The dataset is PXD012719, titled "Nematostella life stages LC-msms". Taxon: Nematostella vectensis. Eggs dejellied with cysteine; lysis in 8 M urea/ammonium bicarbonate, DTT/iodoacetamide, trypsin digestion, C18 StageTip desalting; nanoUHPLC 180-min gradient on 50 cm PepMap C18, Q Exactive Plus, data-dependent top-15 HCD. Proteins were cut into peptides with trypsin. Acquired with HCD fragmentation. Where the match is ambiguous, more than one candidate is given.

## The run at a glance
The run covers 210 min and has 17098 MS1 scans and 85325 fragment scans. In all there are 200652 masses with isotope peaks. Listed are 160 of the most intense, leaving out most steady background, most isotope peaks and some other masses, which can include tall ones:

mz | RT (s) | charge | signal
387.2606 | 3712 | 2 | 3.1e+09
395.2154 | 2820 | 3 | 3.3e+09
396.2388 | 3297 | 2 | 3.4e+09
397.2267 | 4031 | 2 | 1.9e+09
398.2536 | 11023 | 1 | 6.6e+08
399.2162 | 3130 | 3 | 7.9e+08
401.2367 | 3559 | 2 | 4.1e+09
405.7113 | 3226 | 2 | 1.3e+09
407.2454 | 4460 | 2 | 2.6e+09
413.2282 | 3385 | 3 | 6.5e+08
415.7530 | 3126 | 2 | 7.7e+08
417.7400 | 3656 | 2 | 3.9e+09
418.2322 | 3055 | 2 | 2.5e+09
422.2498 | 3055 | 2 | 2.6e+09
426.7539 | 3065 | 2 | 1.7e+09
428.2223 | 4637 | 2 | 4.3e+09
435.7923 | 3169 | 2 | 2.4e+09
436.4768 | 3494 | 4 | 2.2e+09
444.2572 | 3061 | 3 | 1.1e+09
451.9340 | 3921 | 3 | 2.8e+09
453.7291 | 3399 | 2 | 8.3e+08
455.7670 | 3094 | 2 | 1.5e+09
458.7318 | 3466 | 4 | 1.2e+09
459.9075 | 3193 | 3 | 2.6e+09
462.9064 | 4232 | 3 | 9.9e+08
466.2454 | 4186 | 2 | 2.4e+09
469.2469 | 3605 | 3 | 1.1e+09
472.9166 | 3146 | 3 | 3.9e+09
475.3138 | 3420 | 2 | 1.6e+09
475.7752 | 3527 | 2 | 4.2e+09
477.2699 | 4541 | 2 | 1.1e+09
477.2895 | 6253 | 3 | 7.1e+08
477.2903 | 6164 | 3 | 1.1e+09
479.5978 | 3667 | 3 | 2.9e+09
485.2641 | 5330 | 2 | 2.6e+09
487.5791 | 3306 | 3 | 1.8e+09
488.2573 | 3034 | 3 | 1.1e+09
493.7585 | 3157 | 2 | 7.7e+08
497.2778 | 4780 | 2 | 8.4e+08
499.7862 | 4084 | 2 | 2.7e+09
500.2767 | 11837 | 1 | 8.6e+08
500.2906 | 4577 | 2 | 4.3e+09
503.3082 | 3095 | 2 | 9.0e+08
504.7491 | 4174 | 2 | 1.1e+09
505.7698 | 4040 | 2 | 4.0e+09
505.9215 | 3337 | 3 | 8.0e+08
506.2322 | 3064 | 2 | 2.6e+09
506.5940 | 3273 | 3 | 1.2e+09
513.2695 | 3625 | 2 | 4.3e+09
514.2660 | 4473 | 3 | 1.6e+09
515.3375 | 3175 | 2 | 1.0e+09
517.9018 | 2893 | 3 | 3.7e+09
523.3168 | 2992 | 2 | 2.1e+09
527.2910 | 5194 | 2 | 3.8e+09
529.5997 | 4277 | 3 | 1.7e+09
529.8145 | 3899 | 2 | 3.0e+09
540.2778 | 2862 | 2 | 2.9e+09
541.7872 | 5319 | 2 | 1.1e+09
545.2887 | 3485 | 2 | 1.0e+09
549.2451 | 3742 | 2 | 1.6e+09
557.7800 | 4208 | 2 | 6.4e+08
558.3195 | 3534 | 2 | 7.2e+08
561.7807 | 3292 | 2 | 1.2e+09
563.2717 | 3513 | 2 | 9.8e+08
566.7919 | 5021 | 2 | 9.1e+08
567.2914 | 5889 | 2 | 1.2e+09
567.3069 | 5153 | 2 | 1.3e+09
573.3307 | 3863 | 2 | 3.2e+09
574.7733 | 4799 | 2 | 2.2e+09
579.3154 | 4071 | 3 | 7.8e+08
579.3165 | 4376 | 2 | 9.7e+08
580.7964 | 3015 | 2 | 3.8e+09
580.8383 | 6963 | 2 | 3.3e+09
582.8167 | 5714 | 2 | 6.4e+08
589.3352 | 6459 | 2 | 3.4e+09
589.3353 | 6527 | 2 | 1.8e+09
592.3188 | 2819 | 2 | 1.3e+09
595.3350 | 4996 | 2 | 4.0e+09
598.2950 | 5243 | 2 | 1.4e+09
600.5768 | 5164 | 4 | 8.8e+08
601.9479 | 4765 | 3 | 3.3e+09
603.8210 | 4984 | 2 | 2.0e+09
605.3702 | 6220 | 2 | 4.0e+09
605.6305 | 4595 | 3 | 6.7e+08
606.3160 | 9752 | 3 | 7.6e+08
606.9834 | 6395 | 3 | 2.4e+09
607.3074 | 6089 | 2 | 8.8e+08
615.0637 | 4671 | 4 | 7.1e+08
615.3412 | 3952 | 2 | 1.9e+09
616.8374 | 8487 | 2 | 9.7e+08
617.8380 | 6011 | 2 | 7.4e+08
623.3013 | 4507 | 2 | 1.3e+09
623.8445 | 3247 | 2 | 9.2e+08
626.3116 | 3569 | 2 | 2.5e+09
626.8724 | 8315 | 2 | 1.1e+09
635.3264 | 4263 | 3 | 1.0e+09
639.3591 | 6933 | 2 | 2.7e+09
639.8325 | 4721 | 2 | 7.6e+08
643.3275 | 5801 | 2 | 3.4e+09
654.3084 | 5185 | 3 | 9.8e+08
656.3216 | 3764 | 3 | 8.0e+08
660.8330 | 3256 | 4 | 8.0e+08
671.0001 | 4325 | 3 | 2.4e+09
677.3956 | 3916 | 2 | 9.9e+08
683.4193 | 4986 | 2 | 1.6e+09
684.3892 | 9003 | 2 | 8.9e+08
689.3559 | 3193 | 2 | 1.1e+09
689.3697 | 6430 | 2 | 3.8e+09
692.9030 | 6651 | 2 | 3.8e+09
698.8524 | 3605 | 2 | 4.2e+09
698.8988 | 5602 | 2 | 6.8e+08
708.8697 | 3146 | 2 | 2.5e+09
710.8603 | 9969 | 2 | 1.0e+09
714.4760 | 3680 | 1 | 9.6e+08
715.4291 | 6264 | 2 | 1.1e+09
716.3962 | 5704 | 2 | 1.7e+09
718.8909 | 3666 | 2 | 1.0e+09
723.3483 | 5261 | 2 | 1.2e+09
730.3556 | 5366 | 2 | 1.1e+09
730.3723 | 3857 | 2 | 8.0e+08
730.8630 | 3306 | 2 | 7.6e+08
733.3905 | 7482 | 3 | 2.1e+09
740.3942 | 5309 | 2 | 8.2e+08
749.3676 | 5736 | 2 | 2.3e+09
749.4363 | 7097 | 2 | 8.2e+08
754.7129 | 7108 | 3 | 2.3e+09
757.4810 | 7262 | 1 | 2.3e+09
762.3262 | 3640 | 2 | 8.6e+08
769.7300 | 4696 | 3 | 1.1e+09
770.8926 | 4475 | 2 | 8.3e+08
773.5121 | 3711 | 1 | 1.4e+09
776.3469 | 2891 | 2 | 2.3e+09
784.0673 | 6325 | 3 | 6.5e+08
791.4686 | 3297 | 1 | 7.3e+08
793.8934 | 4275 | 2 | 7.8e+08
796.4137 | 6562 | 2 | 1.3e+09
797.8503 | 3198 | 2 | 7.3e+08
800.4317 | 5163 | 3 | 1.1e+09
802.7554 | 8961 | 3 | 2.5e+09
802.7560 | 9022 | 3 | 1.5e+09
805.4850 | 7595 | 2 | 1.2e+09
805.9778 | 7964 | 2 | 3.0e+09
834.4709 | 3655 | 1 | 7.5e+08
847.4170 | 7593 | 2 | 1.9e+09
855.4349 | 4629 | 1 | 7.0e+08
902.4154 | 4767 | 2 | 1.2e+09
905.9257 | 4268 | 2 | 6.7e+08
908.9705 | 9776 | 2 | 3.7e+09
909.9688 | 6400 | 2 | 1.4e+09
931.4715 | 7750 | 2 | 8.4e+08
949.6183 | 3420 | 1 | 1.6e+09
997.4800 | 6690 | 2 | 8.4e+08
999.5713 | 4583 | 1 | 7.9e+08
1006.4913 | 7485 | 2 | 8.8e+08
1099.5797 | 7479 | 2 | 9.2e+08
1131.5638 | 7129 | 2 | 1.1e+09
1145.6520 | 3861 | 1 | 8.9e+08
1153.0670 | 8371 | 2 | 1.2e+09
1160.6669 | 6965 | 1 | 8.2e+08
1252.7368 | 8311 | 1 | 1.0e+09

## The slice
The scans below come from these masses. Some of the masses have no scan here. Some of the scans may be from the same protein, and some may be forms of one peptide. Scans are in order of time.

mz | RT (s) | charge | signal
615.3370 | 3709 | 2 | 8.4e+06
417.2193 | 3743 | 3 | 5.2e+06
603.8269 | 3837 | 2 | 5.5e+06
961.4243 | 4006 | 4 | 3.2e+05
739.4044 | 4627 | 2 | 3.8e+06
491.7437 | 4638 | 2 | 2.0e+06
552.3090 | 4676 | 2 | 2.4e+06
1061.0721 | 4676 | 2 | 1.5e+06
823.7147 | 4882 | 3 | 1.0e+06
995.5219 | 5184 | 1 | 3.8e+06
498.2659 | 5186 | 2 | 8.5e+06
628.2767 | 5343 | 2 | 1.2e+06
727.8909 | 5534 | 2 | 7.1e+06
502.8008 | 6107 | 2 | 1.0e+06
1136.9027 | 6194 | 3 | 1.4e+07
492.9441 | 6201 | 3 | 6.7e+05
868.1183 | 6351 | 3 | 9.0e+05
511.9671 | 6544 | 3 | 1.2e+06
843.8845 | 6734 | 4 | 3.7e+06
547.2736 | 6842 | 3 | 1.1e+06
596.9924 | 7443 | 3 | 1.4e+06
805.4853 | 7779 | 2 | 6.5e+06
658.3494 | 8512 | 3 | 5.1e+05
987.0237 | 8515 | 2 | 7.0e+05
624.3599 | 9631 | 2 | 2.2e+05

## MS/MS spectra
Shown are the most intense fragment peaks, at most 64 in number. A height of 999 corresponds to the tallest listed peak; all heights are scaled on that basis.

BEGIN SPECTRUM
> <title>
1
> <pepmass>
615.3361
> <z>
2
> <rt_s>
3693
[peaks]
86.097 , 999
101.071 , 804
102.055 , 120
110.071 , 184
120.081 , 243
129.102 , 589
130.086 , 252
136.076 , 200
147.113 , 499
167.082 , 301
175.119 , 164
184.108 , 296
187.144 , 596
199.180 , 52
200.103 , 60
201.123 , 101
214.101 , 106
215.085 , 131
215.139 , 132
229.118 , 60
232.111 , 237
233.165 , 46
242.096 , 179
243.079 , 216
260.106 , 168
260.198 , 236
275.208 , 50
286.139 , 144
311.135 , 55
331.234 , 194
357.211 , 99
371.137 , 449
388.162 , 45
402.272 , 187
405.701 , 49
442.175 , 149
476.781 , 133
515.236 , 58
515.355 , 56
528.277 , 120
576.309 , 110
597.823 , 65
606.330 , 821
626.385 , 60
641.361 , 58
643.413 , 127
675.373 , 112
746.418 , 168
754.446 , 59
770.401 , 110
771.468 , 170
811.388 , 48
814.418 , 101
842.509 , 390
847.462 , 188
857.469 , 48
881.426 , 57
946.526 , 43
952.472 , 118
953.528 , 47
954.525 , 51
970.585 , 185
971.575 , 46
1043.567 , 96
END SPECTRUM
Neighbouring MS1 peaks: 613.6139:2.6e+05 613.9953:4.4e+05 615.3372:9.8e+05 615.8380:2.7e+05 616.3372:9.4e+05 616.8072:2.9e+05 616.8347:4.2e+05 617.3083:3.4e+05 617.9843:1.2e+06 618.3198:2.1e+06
Ion assignments:
  147.113 y1
  260.198 y2
  331.234 y3
  402.272 y4
  515.355 y5
  643.413 y6
  771.468 y7
  842.509 y8
  260.106 b2
  388.162 b3
  129.102 y1-H2O
  130.086 y1-NH3
  626.385 y6-NH3
  754.446 y7-NH3
  242.096 b2-H2O
  243.079 b2-NH3
  371.137 b3-NH3
  442.175 b4-NH3
  881.426 b8-H2O
  952.472 b9-H2O
  101.071 a1
  232.111 a2
  606.330 prec-H2O++
  200.103 QA internal
  86.097 imm(L/I)
Candidate peptides:
- QMQAQQLAALK, probability 0.99
From: ATP synthase F1 subunit epsilon (NEMVEDRAFT_v1g247074, A7SS84)

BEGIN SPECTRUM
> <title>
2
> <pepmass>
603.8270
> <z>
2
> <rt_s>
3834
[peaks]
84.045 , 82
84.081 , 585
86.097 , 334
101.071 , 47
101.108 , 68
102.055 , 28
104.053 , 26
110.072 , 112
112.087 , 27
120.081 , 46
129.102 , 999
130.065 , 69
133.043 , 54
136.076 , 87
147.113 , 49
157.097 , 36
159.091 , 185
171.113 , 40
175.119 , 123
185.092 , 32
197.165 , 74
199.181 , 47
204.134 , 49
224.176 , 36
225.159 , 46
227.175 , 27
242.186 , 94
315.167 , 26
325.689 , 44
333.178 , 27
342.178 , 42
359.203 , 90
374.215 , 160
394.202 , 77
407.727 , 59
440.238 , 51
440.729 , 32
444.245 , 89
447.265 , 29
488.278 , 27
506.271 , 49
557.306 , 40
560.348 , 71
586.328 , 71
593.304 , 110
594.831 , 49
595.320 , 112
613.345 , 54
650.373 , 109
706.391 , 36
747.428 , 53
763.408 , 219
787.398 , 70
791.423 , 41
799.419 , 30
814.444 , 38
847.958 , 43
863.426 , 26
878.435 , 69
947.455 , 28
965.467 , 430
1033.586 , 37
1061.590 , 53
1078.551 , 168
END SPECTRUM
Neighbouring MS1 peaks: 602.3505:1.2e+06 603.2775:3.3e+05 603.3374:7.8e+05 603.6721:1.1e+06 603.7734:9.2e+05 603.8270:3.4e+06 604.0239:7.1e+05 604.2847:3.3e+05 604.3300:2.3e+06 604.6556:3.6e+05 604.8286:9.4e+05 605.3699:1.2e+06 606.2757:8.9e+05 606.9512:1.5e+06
Ion assignments:
  175.119 y1
  359.203 y3
  506.271 y4
  593.304 y5
  706.391 y6
  763.408 y7
  878.435 y8
  965.467 y9
  1078.551 y10
  242.186 b2
  444.245 b4
  342.178 y3-NH3
  947.455 y9-H2O
  224.176 b2-H2O
  225.159 b2-NH3
  101.108 a1
  84.081 imm(K-NH3)
  86.097 imm(L/I)
  112.087 imm(R-NH3)
  120.081 imm(F)
Candidate peptides:
- KLSDGLSFPSR, probability 0.75

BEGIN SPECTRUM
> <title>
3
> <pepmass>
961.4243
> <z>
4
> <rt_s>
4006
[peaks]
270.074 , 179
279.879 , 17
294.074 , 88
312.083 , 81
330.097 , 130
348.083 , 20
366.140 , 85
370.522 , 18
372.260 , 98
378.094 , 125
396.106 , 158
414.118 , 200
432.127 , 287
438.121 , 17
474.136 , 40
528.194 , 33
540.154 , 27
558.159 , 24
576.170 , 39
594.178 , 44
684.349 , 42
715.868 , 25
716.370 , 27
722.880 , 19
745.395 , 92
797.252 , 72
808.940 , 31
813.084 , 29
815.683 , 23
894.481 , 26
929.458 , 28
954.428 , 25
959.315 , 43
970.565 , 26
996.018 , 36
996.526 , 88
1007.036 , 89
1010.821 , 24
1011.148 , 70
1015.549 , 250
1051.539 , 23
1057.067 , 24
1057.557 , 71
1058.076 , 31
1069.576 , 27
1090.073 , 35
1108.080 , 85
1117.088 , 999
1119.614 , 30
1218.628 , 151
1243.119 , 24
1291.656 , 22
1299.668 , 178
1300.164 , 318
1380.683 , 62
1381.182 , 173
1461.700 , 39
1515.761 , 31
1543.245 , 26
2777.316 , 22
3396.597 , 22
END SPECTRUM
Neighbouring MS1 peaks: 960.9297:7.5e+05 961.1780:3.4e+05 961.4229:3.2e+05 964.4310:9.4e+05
Ion assignments: no assignments
Candidate peptides: no peptide assigned

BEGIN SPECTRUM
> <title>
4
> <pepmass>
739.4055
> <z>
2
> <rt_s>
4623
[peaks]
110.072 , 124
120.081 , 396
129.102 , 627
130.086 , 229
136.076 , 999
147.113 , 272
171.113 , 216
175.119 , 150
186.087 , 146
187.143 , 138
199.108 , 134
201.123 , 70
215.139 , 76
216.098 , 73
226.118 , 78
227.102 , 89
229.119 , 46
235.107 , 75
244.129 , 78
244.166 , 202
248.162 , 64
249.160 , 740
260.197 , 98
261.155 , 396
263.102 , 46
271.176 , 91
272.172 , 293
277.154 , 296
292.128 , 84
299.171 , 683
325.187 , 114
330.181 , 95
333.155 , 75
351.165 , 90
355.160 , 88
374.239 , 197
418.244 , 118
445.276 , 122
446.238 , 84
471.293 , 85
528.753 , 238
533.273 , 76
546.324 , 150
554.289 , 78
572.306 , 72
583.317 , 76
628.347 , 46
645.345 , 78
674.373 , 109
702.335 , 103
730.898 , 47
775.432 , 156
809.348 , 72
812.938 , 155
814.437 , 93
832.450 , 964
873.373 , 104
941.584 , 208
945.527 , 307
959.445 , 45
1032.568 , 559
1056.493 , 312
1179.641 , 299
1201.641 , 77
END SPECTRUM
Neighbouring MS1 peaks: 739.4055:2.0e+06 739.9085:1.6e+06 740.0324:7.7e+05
Ion assignments:
  147.113 y1
  261.155 y2
  374.239 y3
  445.276 y4
  546.324 y5
  775.432 y7
  832.450 y8
  945.527 y9
  1032.568 y10
  1179.641 y11
  171.113 b2
  299.171 b3
  446.238 b4
  533.273 b5
  129.102 y1-H2O
  130.086 y1-NH3
  244.129 y2-NH3
  814.437 y8-H2O
  645.345 y12-H2O++
  628.347 b6-H2O
  271.176 a3
  418.244 a4
  730.898 prec-NH3++
  186.087 GQ internal
  201.123 SI internal
  235.107 FS internal
  333.155 GQF internal
  120.081 imm(F)
Candidate peptides:
- LGQFSIGTQTAINK, probability 0.99
From: Neurexin-4 (NEMVEDRAFT_v1g240263, A7RRW5)

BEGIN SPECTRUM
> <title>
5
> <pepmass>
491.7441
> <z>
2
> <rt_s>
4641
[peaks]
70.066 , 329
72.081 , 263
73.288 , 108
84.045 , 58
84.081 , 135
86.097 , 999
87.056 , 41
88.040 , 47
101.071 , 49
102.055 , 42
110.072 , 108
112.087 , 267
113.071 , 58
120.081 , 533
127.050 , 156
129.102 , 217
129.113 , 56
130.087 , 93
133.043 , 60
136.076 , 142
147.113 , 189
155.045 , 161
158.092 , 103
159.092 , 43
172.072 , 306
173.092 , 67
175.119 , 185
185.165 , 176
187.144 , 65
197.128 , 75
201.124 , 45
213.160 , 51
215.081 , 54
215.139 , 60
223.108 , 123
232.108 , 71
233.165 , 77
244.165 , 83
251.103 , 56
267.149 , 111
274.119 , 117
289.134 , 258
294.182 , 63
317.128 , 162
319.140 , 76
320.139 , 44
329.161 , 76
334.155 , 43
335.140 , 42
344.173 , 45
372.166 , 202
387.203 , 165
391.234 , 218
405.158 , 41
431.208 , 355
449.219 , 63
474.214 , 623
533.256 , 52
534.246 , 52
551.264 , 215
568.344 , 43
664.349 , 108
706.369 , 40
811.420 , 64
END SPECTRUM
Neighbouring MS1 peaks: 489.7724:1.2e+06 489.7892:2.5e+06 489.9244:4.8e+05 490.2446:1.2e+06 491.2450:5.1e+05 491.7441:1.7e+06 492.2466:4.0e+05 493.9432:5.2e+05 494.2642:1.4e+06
Ion assignments:
  147.113 y1
  294.182 y2
  391.234 y3
  551.264 y4
  664.349 y5
  811.420 y6
  172.072 b2
  319.140 b3
  129.102 y1-H2O
  130.087 y1-NH3
  533.256 y4-H2O
  155.045 b2-NH3
  405.158 C[Carbamidomethyl]PF internal
  70.066 imm(P)
  84.081 imm(K-NH3)
  86.097 imm(L/I)
  87.056 imm(N)
  120.081 imm(F)
  133.043 imm(C(cam))
Candidate peptides:
- GNFIC[Carbamidomethyl]PFK, probability 0.99
From: Uncharacterized protein (NEMVEDRAFT_v1g239906, A7RQ40)

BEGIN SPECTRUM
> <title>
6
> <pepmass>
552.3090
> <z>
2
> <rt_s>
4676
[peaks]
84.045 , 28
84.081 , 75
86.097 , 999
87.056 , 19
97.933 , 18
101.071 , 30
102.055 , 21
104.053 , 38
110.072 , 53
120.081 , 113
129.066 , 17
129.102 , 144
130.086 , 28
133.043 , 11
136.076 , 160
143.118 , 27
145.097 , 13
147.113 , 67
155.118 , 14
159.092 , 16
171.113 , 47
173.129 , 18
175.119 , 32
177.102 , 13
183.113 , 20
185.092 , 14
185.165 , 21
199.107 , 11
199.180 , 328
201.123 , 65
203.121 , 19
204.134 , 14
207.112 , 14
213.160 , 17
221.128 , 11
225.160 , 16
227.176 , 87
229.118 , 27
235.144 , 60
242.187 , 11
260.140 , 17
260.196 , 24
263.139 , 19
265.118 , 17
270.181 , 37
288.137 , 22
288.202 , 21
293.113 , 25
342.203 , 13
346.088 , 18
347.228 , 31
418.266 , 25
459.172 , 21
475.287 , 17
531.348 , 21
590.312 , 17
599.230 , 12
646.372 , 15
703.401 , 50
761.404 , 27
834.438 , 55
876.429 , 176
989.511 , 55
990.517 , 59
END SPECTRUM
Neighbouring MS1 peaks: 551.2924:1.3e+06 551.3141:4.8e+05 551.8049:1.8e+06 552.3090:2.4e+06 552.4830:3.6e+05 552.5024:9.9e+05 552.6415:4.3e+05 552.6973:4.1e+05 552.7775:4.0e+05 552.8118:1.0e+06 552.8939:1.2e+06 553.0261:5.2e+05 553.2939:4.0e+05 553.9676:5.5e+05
Ion assignments:
  147.113 y1
  260.196 y2
  347.228 y3
  418.266 y4
  531.348 y5
  646.372 y6
  761.404 y7
  876.429 y8
  989.511 y9
  227.176 b2
  342.203 b3
  129.102 y1-H2O
  130.086 y1-NH3
  242.187 y2-H2O
  199.180 a2
  173.129 SI-CO internal
  183.113 SI-H2O internal
  201.123 SI internal
  229.118 LD internal
  346.088 DDD internal
  459.172 LDDD internal
  84.081 imm(K-NH3)
  86.097 imm(L/I)
  990.517 y9 M+1
Candidate peptides:
- ILDDDIASIK with an M+1 precursor, probability 0.90
From: Aminotransferase class I/classII large domain-containing protein (NEMVEDRAFT_v1g113623, A7SCT4)

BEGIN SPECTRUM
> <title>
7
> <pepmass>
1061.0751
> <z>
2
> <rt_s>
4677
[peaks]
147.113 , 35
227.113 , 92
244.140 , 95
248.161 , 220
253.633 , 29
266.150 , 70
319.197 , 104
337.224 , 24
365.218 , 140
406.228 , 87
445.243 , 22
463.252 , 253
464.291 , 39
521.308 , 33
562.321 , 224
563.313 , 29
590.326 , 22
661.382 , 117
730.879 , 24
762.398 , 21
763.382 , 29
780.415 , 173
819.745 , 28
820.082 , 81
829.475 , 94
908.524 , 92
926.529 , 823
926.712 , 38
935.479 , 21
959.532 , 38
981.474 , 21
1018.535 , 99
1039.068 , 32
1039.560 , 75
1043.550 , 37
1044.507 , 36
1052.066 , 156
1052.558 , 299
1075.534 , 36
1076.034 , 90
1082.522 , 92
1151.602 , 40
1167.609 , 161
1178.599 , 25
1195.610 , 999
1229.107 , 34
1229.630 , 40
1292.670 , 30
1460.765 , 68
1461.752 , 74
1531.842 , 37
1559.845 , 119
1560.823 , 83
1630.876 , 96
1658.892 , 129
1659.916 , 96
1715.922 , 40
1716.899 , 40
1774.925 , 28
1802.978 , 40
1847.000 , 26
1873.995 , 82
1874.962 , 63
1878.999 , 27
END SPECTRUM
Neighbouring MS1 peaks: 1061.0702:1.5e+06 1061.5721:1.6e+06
Ion assignments:
  147.113 y1
  248.161 y2
  319.197 y3
  406.228 y4
  463.252 y5
  562.321 y6
  661.382 y7
  829.475 y9
  926.529 y10
  244.140 b2
  780.415 b6
  981.474 b8
  1082.522 b9
  1195.610 b10
  1292.670 b11
  1460.765 b13
  730.879 b13++
  1559.845 b14
  1658.892 b15
  1715.922 b16
  1802.978 b17
  1873.995 b18
  445.243 y5-H2O
  908.524 y10-H2O
  227.113 b2-NH3
  762.398 b6-H2O
  763.382 b6-NH3
  1178.599 b10-NH3
  1167.609 a10
  1052.066 prec-H2O++
  1052.558 prec-NH3++
  266.150 PPA internal
  365.218 PPAV internal
  464.291 PPAVV internal
  521.308 PPAVVG internal
Candidate peptides:
- SRPYLYSNTLPPAVVGSATK, probability 0.99
From: Aminotransferase class I/classII large domain-containing protein (NEMVEDRAFT_v1g113623, A7SCT4)

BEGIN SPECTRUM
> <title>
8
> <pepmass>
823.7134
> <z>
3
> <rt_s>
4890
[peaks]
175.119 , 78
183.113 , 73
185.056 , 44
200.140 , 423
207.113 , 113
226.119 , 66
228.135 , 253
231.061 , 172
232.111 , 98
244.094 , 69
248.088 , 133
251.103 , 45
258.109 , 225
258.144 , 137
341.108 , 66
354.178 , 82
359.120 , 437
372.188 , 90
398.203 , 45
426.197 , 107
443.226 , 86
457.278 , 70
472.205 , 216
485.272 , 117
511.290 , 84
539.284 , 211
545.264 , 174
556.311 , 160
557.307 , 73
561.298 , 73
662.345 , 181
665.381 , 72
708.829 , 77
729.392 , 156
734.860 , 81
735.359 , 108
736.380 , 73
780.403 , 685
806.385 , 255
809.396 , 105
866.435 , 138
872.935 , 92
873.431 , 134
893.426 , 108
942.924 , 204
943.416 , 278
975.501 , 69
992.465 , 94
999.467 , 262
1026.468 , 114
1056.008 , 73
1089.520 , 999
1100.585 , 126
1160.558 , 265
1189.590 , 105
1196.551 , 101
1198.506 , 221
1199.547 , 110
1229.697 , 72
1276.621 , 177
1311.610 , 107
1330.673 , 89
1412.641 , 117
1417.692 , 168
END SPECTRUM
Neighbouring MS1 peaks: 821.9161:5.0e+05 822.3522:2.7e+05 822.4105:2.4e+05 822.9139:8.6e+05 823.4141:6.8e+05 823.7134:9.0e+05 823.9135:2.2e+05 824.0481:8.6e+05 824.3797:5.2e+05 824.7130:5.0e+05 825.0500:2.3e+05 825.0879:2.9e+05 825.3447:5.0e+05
Ion assignments:
  561.298 y5
  662.345 y6
  866.435 y8
  1026.468 y9
  1198.506 y11
  1311.610 y12
  1412.641 y13
  942.924 y17++
  999.467 y18++
  1056.008 y19++
  231.061 b2
  359.120 b3
  472.205 b4
  200.140 y2-H2O
  341.108 b3-H2O
  457.278 NKTL internal
Candidate peptides:
- DDQLLDDNKTLGDC[Carbamidomethyl]GFTNQTAK, probability 0.99
From: Elongin-B (NEMVEDRAFT_v1g116912, A7SFY6)

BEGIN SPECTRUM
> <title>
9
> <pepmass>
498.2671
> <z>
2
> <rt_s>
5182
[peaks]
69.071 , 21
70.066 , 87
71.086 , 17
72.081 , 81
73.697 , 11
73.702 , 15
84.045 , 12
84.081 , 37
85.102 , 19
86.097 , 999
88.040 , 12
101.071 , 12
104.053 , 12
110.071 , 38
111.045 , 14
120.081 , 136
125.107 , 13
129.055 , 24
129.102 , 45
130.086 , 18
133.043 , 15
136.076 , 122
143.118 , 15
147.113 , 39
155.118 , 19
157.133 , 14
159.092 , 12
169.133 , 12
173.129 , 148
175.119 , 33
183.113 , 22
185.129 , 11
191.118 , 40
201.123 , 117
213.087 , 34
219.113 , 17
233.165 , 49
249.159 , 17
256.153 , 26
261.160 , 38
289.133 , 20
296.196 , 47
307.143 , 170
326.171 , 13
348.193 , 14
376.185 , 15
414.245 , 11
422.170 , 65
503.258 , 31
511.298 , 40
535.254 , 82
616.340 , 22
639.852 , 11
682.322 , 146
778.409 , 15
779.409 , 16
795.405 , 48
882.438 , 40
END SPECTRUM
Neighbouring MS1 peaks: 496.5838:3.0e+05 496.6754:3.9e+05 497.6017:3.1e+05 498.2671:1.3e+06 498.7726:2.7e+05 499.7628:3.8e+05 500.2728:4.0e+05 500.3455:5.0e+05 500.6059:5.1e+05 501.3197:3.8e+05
Ion assignments:
  147.113 y1
  307.143 y2
  422.170 y3
  535.254 y4
  682.322 y5
  795.405 y6
  882.438 y7
  201.123 b2
  129.102 y1-H2O
  130.086 y1-NH3
  289.133 y2-H2O
  183.113 b2-H2O
  296.196 b3-H2O
  173.129 a2
  233.165 IF-CO internal
  261.160 IF internal
  348.193 SIF internal
  376.185 FLD internal
  84.081 imm(K-NH3)
  86.097 imm(L/I)
  88.040 imm(D)
  120.081 imm(F)
  133.043 imm(C(cam))
Candidate peptides:
- LSIFLDC[Carbamidomethyl]K, probability 0.99
From: Elongin-B (NEMVEDRAFT_v1g116912, A7SFY6)

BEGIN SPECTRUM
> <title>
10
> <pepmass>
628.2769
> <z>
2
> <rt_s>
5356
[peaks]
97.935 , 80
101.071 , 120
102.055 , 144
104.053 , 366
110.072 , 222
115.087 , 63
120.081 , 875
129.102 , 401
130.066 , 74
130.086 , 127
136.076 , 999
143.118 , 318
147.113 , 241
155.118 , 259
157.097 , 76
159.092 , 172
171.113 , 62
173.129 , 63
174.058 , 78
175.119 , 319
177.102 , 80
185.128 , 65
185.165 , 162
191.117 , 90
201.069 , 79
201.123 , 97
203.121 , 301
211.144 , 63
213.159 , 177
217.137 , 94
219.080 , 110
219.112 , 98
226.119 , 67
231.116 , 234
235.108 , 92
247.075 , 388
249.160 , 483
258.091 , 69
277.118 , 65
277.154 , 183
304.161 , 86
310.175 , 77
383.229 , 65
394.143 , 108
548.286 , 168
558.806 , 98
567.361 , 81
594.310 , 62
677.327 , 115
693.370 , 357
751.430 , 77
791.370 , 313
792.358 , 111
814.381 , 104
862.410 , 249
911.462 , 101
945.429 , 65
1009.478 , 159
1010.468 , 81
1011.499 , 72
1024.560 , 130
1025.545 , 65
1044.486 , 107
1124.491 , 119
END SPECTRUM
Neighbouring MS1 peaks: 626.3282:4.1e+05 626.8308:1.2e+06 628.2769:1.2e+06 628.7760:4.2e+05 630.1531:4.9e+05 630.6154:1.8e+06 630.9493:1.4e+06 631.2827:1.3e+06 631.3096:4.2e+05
Ion assignments:
  175.119 y1
  304.161 y2
  548.286 y4
  677.327 y5
  791.370 y6
  862.410 y7
  1009.478 y8
  247.075 b2
  394.143 b3
  219.080 a2
  102.055 imm(E)
  104.053 imm(M)
  120.081 imm(F)
Candidate peptides:
- MDFANEMLER, probability 0.99
From: Aminotransferase class I/classII large domain-containing protein (NEMVEDRAFT_v1g113623, A7SCT4)

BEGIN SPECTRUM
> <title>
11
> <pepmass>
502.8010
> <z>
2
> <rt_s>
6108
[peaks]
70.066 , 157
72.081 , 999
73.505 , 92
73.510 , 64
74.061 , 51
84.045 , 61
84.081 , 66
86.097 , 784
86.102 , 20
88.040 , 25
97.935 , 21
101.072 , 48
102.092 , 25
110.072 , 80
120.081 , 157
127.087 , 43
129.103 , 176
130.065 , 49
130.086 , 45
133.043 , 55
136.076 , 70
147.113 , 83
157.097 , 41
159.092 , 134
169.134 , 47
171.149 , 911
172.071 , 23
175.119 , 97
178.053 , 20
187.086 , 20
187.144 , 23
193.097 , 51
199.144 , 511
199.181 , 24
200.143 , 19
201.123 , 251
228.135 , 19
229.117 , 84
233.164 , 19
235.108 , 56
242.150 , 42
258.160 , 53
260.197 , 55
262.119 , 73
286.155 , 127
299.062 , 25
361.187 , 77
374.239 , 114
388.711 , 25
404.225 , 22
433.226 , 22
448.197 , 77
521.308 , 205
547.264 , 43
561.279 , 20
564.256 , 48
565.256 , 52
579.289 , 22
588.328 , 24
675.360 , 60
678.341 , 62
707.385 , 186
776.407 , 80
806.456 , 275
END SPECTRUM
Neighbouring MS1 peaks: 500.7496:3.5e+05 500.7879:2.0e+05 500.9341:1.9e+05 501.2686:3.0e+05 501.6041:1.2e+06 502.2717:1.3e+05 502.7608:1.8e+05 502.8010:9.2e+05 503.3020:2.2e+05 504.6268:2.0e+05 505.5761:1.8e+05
Ion assignments:
  147.113 y1
  260.197 y2
  374.239 y3
  521.308 y4
  707.385 y5
  806.456 y6
  199.144 b2
  129.103 y1-H2O
  130.086 y1-NH3
  171.149 a2
  228.135 NI internal
  258.160 VW-CO internal
  262.119 FN internal
  286.155 VW internal
  433.226 VWF internal
  448.197 WFN internal
  547.264 VWFN internal
  561.279 WFNI internal
  72.081 imm(V)
  84.081 imm(K-NH3)
  86.097 imm(L/I)
  120.081 imm(F)
  159.092 imm(W)
Candidate peptides:
- VVVWFNIK, probability 0.99
From: Neurexin-4 (NEMVEDRAFT_v1g240263, A7RRW5)

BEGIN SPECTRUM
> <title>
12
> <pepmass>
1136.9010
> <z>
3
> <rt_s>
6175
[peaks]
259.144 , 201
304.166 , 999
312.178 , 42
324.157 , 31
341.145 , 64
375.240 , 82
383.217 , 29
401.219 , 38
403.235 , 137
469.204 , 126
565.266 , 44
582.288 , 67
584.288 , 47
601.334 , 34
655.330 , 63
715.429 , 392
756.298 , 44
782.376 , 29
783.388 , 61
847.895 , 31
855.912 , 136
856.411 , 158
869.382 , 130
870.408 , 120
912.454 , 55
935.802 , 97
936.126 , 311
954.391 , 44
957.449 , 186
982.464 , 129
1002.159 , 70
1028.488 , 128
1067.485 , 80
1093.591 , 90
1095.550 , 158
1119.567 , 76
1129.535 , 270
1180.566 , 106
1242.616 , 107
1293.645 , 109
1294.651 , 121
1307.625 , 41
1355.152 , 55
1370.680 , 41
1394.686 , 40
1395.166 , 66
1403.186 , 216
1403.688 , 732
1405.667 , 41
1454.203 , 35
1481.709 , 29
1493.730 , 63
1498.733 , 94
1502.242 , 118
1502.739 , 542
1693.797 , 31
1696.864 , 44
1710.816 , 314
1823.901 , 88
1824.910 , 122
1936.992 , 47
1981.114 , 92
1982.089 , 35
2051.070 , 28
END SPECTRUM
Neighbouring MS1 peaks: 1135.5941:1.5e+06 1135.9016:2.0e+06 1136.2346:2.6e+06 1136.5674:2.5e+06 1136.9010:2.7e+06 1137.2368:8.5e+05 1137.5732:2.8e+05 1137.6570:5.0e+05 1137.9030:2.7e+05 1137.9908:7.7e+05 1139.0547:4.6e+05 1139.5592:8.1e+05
Ion assignments: no assignments
Candidate peptides: none found

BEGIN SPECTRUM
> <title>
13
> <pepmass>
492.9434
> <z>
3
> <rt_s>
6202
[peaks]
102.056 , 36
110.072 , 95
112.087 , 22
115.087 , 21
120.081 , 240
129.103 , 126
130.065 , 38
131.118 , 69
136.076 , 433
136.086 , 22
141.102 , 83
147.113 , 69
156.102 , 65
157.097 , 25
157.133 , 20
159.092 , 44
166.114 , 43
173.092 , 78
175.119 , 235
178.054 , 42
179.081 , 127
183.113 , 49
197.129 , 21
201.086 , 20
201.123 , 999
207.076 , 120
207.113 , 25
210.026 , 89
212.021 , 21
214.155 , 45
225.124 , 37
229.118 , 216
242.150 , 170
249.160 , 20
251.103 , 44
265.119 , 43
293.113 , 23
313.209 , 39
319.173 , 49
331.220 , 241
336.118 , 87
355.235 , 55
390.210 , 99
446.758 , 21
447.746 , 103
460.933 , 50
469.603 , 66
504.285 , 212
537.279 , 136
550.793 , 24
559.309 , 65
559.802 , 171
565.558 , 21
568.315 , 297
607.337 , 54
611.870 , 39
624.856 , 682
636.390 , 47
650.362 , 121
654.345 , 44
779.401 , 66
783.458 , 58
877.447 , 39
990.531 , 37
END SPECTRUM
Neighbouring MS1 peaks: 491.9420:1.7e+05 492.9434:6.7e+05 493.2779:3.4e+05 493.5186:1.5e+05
Ion assignments:
  175.119 y1
  331.220 y2
  166.114 y2++
  447.746 y7++
  504.285 y8++
  568.315 y9++
  624.856 y10++
  229.118 b2
  313.209 y2-H2O
  877.447 y7-NH3
  990.531 y8-NH3
  559.309 y9-H2O++
  559.802 y9-NH3++
  201.123 a2
  173.092 TA internal
  214.155 LQ-CO internal
  242.150 LQ internal
  265.119 YT internal
  355.235 ILQ internal
  112.087 imm(R-NH3)
  136.076 imm(Y)
Candidate peptides:
- DILQLYTAIDRR, probability 0.99
From: RanBD1 domain-containing protein (NEMVEDRAFT_v1g53327, A7S148)

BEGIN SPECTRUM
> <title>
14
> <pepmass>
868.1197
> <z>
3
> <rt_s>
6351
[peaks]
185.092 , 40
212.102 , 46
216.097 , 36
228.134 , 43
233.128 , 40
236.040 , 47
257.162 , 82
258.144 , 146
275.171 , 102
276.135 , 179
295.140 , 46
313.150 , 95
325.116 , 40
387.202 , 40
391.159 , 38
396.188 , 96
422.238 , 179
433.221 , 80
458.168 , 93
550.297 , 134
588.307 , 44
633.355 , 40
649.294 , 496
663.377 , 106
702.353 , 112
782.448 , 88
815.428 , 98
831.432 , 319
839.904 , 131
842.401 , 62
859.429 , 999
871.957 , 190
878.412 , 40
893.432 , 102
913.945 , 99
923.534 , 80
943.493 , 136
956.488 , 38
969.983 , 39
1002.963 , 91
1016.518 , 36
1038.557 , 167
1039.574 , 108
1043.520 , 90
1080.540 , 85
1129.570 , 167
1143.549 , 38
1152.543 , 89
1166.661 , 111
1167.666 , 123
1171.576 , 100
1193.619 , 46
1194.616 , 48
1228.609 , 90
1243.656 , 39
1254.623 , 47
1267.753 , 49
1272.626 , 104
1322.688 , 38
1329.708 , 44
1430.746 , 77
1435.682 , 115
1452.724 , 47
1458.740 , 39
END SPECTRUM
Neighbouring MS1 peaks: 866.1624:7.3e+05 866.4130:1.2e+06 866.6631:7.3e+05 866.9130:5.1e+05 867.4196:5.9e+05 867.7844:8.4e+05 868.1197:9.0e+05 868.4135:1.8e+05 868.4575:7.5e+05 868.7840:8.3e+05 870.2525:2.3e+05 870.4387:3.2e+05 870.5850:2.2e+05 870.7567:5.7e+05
Ion assignments:
  275.171 y2
  422.238 y3
  550.297 y4
  663.377 y5
  923.534 y7
  1038.557 y8
  1166.661 y9
  1329.708 y10
  1430.746 y11
  871.957 y14++
  433.221 b3
  649.294 b5
  859.429 b7
  956.488 b8
  1043.520 b9
  1171.576 b10
  1272.626 b11
  1435.682 b12
  839.904 b14++
  969.983 b16++
  257.162 y2-H2O
  258.144 y2-NH3
  842.401 b7-NH3
  1254.623 b11-H2O
  831.432 a7
  185.092 PS internal
  216.097 SQ internal
  276.135 QF internal
  295.140 PSQ-H2O internal
  313.150 PSQ internal
  1167.666 y9 M+1
Candidate peptides:
- RFESEPLPSQTYKDFLLQFQK with an M+1 precursor, probability 0.99
From: Phosphatidylinositol 4-kinase type 2 (NEMVEDRAFT_v1g123184, A7SM03)

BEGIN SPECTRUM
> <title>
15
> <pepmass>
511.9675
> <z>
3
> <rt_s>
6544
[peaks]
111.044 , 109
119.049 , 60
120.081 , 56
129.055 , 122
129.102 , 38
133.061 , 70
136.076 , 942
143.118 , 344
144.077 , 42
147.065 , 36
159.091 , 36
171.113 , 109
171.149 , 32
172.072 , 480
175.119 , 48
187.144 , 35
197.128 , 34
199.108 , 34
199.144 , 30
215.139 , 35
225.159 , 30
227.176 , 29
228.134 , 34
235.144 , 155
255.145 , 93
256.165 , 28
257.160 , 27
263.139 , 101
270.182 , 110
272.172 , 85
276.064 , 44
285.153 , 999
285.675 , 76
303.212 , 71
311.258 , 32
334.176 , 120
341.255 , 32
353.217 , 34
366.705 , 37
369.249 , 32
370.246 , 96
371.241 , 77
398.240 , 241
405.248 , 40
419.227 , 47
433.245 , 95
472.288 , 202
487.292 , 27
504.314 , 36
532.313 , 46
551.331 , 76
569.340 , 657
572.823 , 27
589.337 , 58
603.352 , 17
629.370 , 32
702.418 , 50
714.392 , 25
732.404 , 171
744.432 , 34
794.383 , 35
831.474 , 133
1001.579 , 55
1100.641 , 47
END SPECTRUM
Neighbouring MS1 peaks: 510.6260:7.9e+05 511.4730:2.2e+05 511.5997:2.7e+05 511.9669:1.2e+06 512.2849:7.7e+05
Ion assignments:
  175.119 y1
  272.172 y2
  371.241 y3
  472.288 y4
  569.340 y5
  732.404 y6
  366.705 y6++
  831.474 y7
  1001.579 y9
  1100.641 y10
  171.113 b2
  334.176 b3
  433.245 b4
  532.313 b5
  589.337 b6
  702.418 b7
  255.145 y2-NH3
  228.134 y4-NH3++
  551.331 y5-H2O
  714.392 y6-H2O
  143.118 a2
  405.248 a4
  504.314 a5
  171.149 VV-CO internal
  197.128 VP internal
  199.108 PT internal
  199.144 VV internal
  235.144 YV-CO internal
  256.165 VVG internal
  263.139 YV internal
  270.182 VGI internal
  369.249 VVGI internal
  419.227 YVVG internal
  136.076 imm(Y)
Candidate peptides:
- GIYVVGIVYPTVPR with an M+1 precursor, probability 0.99
From: Aminotransferase class I/classII large domain-containing protein (NEMVEDRAFT_v1g113623, A7SCT4)

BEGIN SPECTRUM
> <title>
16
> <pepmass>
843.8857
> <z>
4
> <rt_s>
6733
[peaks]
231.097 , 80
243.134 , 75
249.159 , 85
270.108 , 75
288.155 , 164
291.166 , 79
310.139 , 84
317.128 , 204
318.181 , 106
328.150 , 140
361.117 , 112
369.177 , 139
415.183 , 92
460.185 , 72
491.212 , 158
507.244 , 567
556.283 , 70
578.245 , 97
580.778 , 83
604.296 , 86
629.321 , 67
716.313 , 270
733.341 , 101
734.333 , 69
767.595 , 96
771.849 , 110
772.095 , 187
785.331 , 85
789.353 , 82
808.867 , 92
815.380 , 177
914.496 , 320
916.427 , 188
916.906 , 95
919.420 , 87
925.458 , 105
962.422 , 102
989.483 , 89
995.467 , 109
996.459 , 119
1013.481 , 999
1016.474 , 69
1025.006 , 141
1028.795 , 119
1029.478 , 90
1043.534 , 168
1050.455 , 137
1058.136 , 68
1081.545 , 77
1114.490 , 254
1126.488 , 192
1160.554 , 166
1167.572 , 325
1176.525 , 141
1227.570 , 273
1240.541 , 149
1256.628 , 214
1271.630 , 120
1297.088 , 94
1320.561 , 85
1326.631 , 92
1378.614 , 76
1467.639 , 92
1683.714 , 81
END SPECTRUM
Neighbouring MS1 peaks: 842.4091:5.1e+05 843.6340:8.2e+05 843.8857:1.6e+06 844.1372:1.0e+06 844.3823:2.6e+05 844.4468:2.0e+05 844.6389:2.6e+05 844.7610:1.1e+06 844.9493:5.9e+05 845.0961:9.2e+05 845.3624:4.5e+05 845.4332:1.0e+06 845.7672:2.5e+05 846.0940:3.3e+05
Ion assignments:
  291.166 y3
  556.283 y5
  716.313 y6
  815.380 y7
  916.427 y8
  1013.481 y9
  507.244 y9++
  1160.554 y10
  580.778 y10++
  1320.561 y11
  1467.639 y12
  734.333 y12++
  1683.714 y14
  1126.488 y19++
  1240.541 y21++
  1297.088 y22++
  1378.614 y23++
  919.420 y23+++
  962.422 y24+++
  288.155 b3
  995.467 y9-H2O
  996.459 y9-NH3
  231.097 TE internal
  243.134 IE internal
  310.139 PTE-H2O internal
  328.150 PTE internal
  415.183 SPTE internal
  491.212 PTEY internal
  604.296 PTEYI internal
  733.341 PTEYIE internal
Candidate peptides:
- SLSPTEYIEVGTC[Carbamidomethyl]HITDFC[Carbamidomethyl]FPTVC[Carbamidomethyl]QHGSK with an M+2 precursor, probability 0.99
From: Neurexin-4 (NEMVEDRAFT_v1g240263, A7RRW5)

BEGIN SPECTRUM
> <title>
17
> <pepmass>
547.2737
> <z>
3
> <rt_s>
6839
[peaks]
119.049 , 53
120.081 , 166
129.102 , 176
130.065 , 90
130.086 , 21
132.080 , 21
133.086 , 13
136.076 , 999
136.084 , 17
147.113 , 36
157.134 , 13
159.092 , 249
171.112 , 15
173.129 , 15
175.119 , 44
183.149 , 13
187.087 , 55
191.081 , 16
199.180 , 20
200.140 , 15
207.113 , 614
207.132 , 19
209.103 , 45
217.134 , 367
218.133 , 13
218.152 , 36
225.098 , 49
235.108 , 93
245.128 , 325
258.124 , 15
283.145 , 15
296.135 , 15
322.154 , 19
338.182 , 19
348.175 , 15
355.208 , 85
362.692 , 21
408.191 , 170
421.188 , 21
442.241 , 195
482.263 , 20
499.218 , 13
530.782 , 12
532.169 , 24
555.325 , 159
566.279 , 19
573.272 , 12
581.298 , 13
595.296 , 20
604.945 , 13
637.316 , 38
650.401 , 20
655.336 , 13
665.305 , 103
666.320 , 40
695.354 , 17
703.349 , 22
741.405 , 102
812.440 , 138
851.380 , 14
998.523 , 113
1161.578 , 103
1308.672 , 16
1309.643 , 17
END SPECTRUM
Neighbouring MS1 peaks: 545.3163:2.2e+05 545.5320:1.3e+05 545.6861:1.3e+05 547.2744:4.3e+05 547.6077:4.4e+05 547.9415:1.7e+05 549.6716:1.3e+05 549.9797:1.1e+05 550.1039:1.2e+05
Ion assignments:
  147.113 y1
  218.152 y2
  355.208 y3
  442.241 y4
  555.325 y5
  741.405 y6
  812.440 y7
  998.523 y8
  1161.578 y9
  581.298 y9++
  703.349 y11++
  235.108 b2
  129.102 y1-H2O
  130.086 y1-NH3
  200.140 y2-H2O
  338.182 y3-NH3
  362.692 y6-NH3++
  207.113 a2
  209.103 HA internal
  217.134 PF-CO internal
  225.098 SH internal
  245.128 PF internal
  258.124 WA internal
  296.135 SHA internal
  408.191 YPF internal
  421.188 YWA internal
  665.305 PFYWA internal
  120.081 imm(F)
  136.076 imm(Y)
  159.092 imm(W)
Candidate peptides:
- AYPFYWAWLSHAK, probability 0.99
From: Phosphatidylinositol 4-kinase type 2 (NEMVEDRAFT_v1g123184, A7SM03)

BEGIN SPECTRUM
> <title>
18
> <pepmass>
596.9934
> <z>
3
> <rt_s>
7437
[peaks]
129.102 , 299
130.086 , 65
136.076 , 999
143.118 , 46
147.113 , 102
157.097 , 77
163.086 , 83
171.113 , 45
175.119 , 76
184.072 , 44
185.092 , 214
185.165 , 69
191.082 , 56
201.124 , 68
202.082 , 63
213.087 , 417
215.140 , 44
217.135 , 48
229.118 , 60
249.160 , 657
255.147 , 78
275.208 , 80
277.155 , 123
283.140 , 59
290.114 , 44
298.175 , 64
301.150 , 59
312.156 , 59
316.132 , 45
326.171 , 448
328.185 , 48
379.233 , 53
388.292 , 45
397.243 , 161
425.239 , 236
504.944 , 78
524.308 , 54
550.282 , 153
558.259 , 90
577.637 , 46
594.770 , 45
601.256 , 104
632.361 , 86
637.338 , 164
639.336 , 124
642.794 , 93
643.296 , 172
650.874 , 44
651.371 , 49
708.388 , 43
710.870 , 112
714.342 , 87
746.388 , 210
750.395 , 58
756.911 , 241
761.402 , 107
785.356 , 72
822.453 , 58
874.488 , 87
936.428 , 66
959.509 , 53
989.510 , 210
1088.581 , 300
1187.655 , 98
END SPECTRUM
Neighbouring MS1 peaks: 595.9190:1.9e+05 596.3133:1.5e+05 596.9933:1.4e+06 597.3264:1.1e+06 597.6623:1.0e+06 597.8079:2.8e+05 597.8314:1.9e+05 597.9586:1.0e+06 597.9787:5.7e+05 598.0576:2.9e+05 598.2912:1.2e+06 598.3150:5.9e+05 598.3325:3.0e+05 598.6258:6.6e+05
Ion assignments:
  147.113 y1
  275.208 y2
  388.292 y3
  632.361 y5
  761.402 y6
  874.488 y7
  989.510 y8
  1088.581 y9
  1187.655 y10
  650.874 y11++
  708.388 y12++
  756.911 y13++
  504.944 y13+++
  277.155 b2
  129.102 y1-H2O
  130.086 y1-NH3
  249.160 a2
  326.171 PDL internal
  328.185 DLV internal
  425.239 PDLV internal
  524.308 PDLVV internal
  639.336 PDLVVD internal
  136.076 imm(Y)
  651.371 y11++ M+1
Candidate peptides:
- LYPDLVVDIEDELKK, probability 0.99
From: Adenylosuccinate synthetase (NEMVEDRAFT_v1g247608, A7SV96)

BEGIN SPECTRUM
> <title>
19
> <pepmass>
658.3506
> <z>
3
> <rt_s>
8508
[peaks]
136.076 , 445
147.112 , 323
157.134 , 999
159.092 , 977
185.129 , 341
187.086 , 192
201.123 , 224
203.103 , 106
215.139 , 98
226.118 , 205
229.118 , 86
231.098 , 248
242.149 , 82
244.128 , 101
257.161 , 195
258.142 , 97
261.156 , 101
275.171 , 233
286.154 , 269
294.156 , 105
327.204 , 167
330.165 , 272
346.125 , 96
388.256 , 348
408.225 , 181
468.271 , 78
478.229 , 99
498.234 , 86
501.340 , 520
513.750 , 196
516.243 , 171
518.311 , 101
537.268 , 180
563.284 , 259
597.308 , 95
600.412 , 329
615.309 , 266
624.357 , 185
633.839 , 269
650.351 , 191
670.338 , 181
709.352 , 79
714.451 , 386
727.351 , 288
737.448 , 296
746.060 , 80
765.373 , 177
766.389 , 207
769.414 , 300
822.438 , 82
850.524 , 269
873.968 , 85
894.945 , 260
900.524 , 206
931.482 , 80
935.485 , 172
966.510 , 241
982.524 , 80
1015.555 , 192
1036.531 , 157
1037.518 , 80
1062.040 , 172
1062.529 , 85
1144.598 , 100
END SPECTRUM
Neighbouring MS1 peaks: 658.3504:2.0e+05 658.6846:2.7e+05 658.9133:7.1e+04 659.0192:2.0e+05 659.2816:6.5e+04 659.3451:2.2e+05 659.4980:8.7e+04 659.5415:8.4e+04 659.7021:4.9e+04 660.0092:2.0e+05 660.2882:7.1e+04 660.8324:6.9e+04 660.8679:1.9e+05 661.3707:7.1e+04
Ion assignments:
  147.112 y1
  275.171 y2
  388.256 y3
  501.340 y4
  600.412 y5
  714.451 y6
  900.524 y7
  1015.555 y8
  1144.598 y9
  286.154 b2
  516.243 b4
  615.309 b5
  257.161 y2-H2O
  258.142 y2-NH3
  498.234 b4-H2O
  597.308 b5-H2O
  327.204 NVL internal
  330.165 TEV internal
  346.125 TED internal
  159.092 imm(W)
Candidate peptides:
- VWTEVLTEDWNVLLQK, probability 0.99
From: Neurexin-4 (NEMVEDRAFT_v1g240263, A7RRW5)

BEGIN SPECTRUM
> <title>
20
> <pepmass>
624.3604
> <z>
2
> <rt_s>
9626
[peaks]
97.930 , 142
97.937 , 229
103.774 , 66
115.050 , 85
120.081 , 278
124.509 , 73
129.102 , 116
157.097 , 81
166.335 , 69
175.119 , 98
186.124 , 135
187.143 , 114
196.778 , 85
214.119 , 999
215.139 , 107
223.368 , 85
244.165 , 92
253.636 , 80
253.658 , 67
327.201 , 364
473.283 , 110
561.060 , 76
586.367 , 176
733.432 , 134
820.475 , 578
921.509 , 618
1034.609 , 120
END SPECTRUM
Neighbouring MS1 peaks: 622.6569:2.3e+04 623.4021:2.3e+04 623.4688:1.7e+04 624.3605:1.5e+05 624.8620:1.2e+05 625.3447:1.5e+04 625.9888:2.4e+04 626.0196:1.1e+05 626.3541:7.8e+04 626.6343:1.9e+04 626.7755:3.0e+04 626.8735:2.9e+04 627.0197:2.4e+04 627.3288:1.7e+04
Ion assignments: no assignments
Candidate peptides: unidentified

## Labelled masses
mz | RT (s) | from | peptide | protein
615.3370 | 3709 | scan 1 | QMQAQQLAALK | ATP synthase F1 subunit epsilon (A7SS84)
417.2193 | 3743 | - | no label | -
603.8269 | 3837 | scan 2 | KLSDGLSFPSR (uncertain) | -
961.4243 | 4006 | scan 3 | no label | -
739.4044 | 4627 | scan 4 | LGQFSIGTQTAINK | Neurexin-4 (A7RRW5)
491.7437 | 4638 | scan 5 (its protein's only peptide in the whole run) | GNFIC[Carbamidomethyl]PFK | Uncharacterized protein (A7RQ40) (rests on one peptide)
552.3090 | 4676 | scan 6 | ILDDDIASIK with an M+1 precursor | Aminotransferase class I/classII large domain-containing protein (A7SCT4)
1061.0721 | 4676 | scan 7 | SRPYLYSNTLPPAVVGSATK | Aminotransferase class I/classII large domain-containing protein (A7SCT4)
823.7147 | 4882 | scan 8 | DDQLLDDNKTLGDC[Carbamidomethyl]GFTNQTAK | Elongin-B (A7SFY6)
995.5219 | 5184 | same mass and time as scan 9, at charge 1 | LSIFLDC[Carbamidomethyl]K | Elongin-B (A7SFY6)
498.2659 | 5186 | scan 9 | LSIFLDC[Carbamidomethyl]K | Elongin-B (A7SFY6)
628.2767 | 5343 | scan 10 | MDFANEMLER | Aminotransferase class I/classII large domain-containing protein (A7SCT4)
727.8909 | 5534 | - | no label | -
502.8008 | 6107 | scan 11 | VVVWFNIK | Neurexin-4 (A7RRW5)
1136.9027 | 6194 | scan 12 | no label | -
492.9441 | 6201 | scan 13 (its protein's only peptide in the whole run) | DILQLYTAIDRR | RanBD1 domain-containing protein (A7S148) (rests on one peptide)
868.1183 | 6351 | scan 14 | RFESEPLPSQTYKDFLLQFQK with an M+1 precursor | Phosphatidylinositol 4-kinase type 2 (A7SM03)
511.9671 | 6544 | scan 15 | GIYVVGIVYPTVPR with an M+1 precursor | Aminotransferase class I/classII large domain-containing protein (A7SCT4)
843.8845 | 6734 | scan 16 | SLSPTEYIEVGTC[Carbamidomethyl]HITDFC[Carbamidomethyl]FPTVC[Carbamidomethyl]QHGSK with an M+2 precursor | Neurexin-4 (A7RRW5)
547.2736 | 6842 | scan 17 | AYPFYWAWLSHAK | Phosphatidylinositol 4-kinase type 2 (A7SM03)
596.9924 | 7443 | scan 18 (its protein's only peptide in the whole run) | LYPDLVVDIEDELKK | Adenylosuccinate synthetase (A7SV96) (rests on one peptide)
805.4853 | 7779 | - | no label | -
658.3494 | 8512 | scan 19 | VWTEVLTEDWNVLLQK | Neurexin-4 (A7RRW5)
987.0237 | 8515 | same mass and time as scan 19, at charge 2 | VWTEVLTEDWNVLLQK | Neurexin-4 (A7RRW5)
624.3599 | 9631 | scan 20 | no label | -

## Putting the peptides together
- Scans 4, 11, 16 and 19: 4 peptides of Neurexin-4 (NEMVEDRAFT_v1g240263, A7RRW5). These scans cover residues 257-270, 393-421, 500-515 and 762-769 of its 1177 residues.
- Scans 6, 7, 10 and 15: 4 peptides of Aminotransferase class I/classII large domain-containing protein (NEMVEDRAFT_v1g113623, A7SCT4). These scans cover residues 21-30, 280-299 and 353-376 of its 412 residues.
- Scans 8 and 9: 2 peptides of Elongin-B (NEMVEDRAFT_v1g116912, A7SFY6). These scans cover residues 12-19 and 47-68 of its 115 residues.
- Scans 14 and 17: 2 peptides of Phosphatidylinositol 4-kinase type 2 (NEMVEDRAFT_v1g123184, A7SM03). These scans cover residues 185-205 and 276-288 of its 398 residues.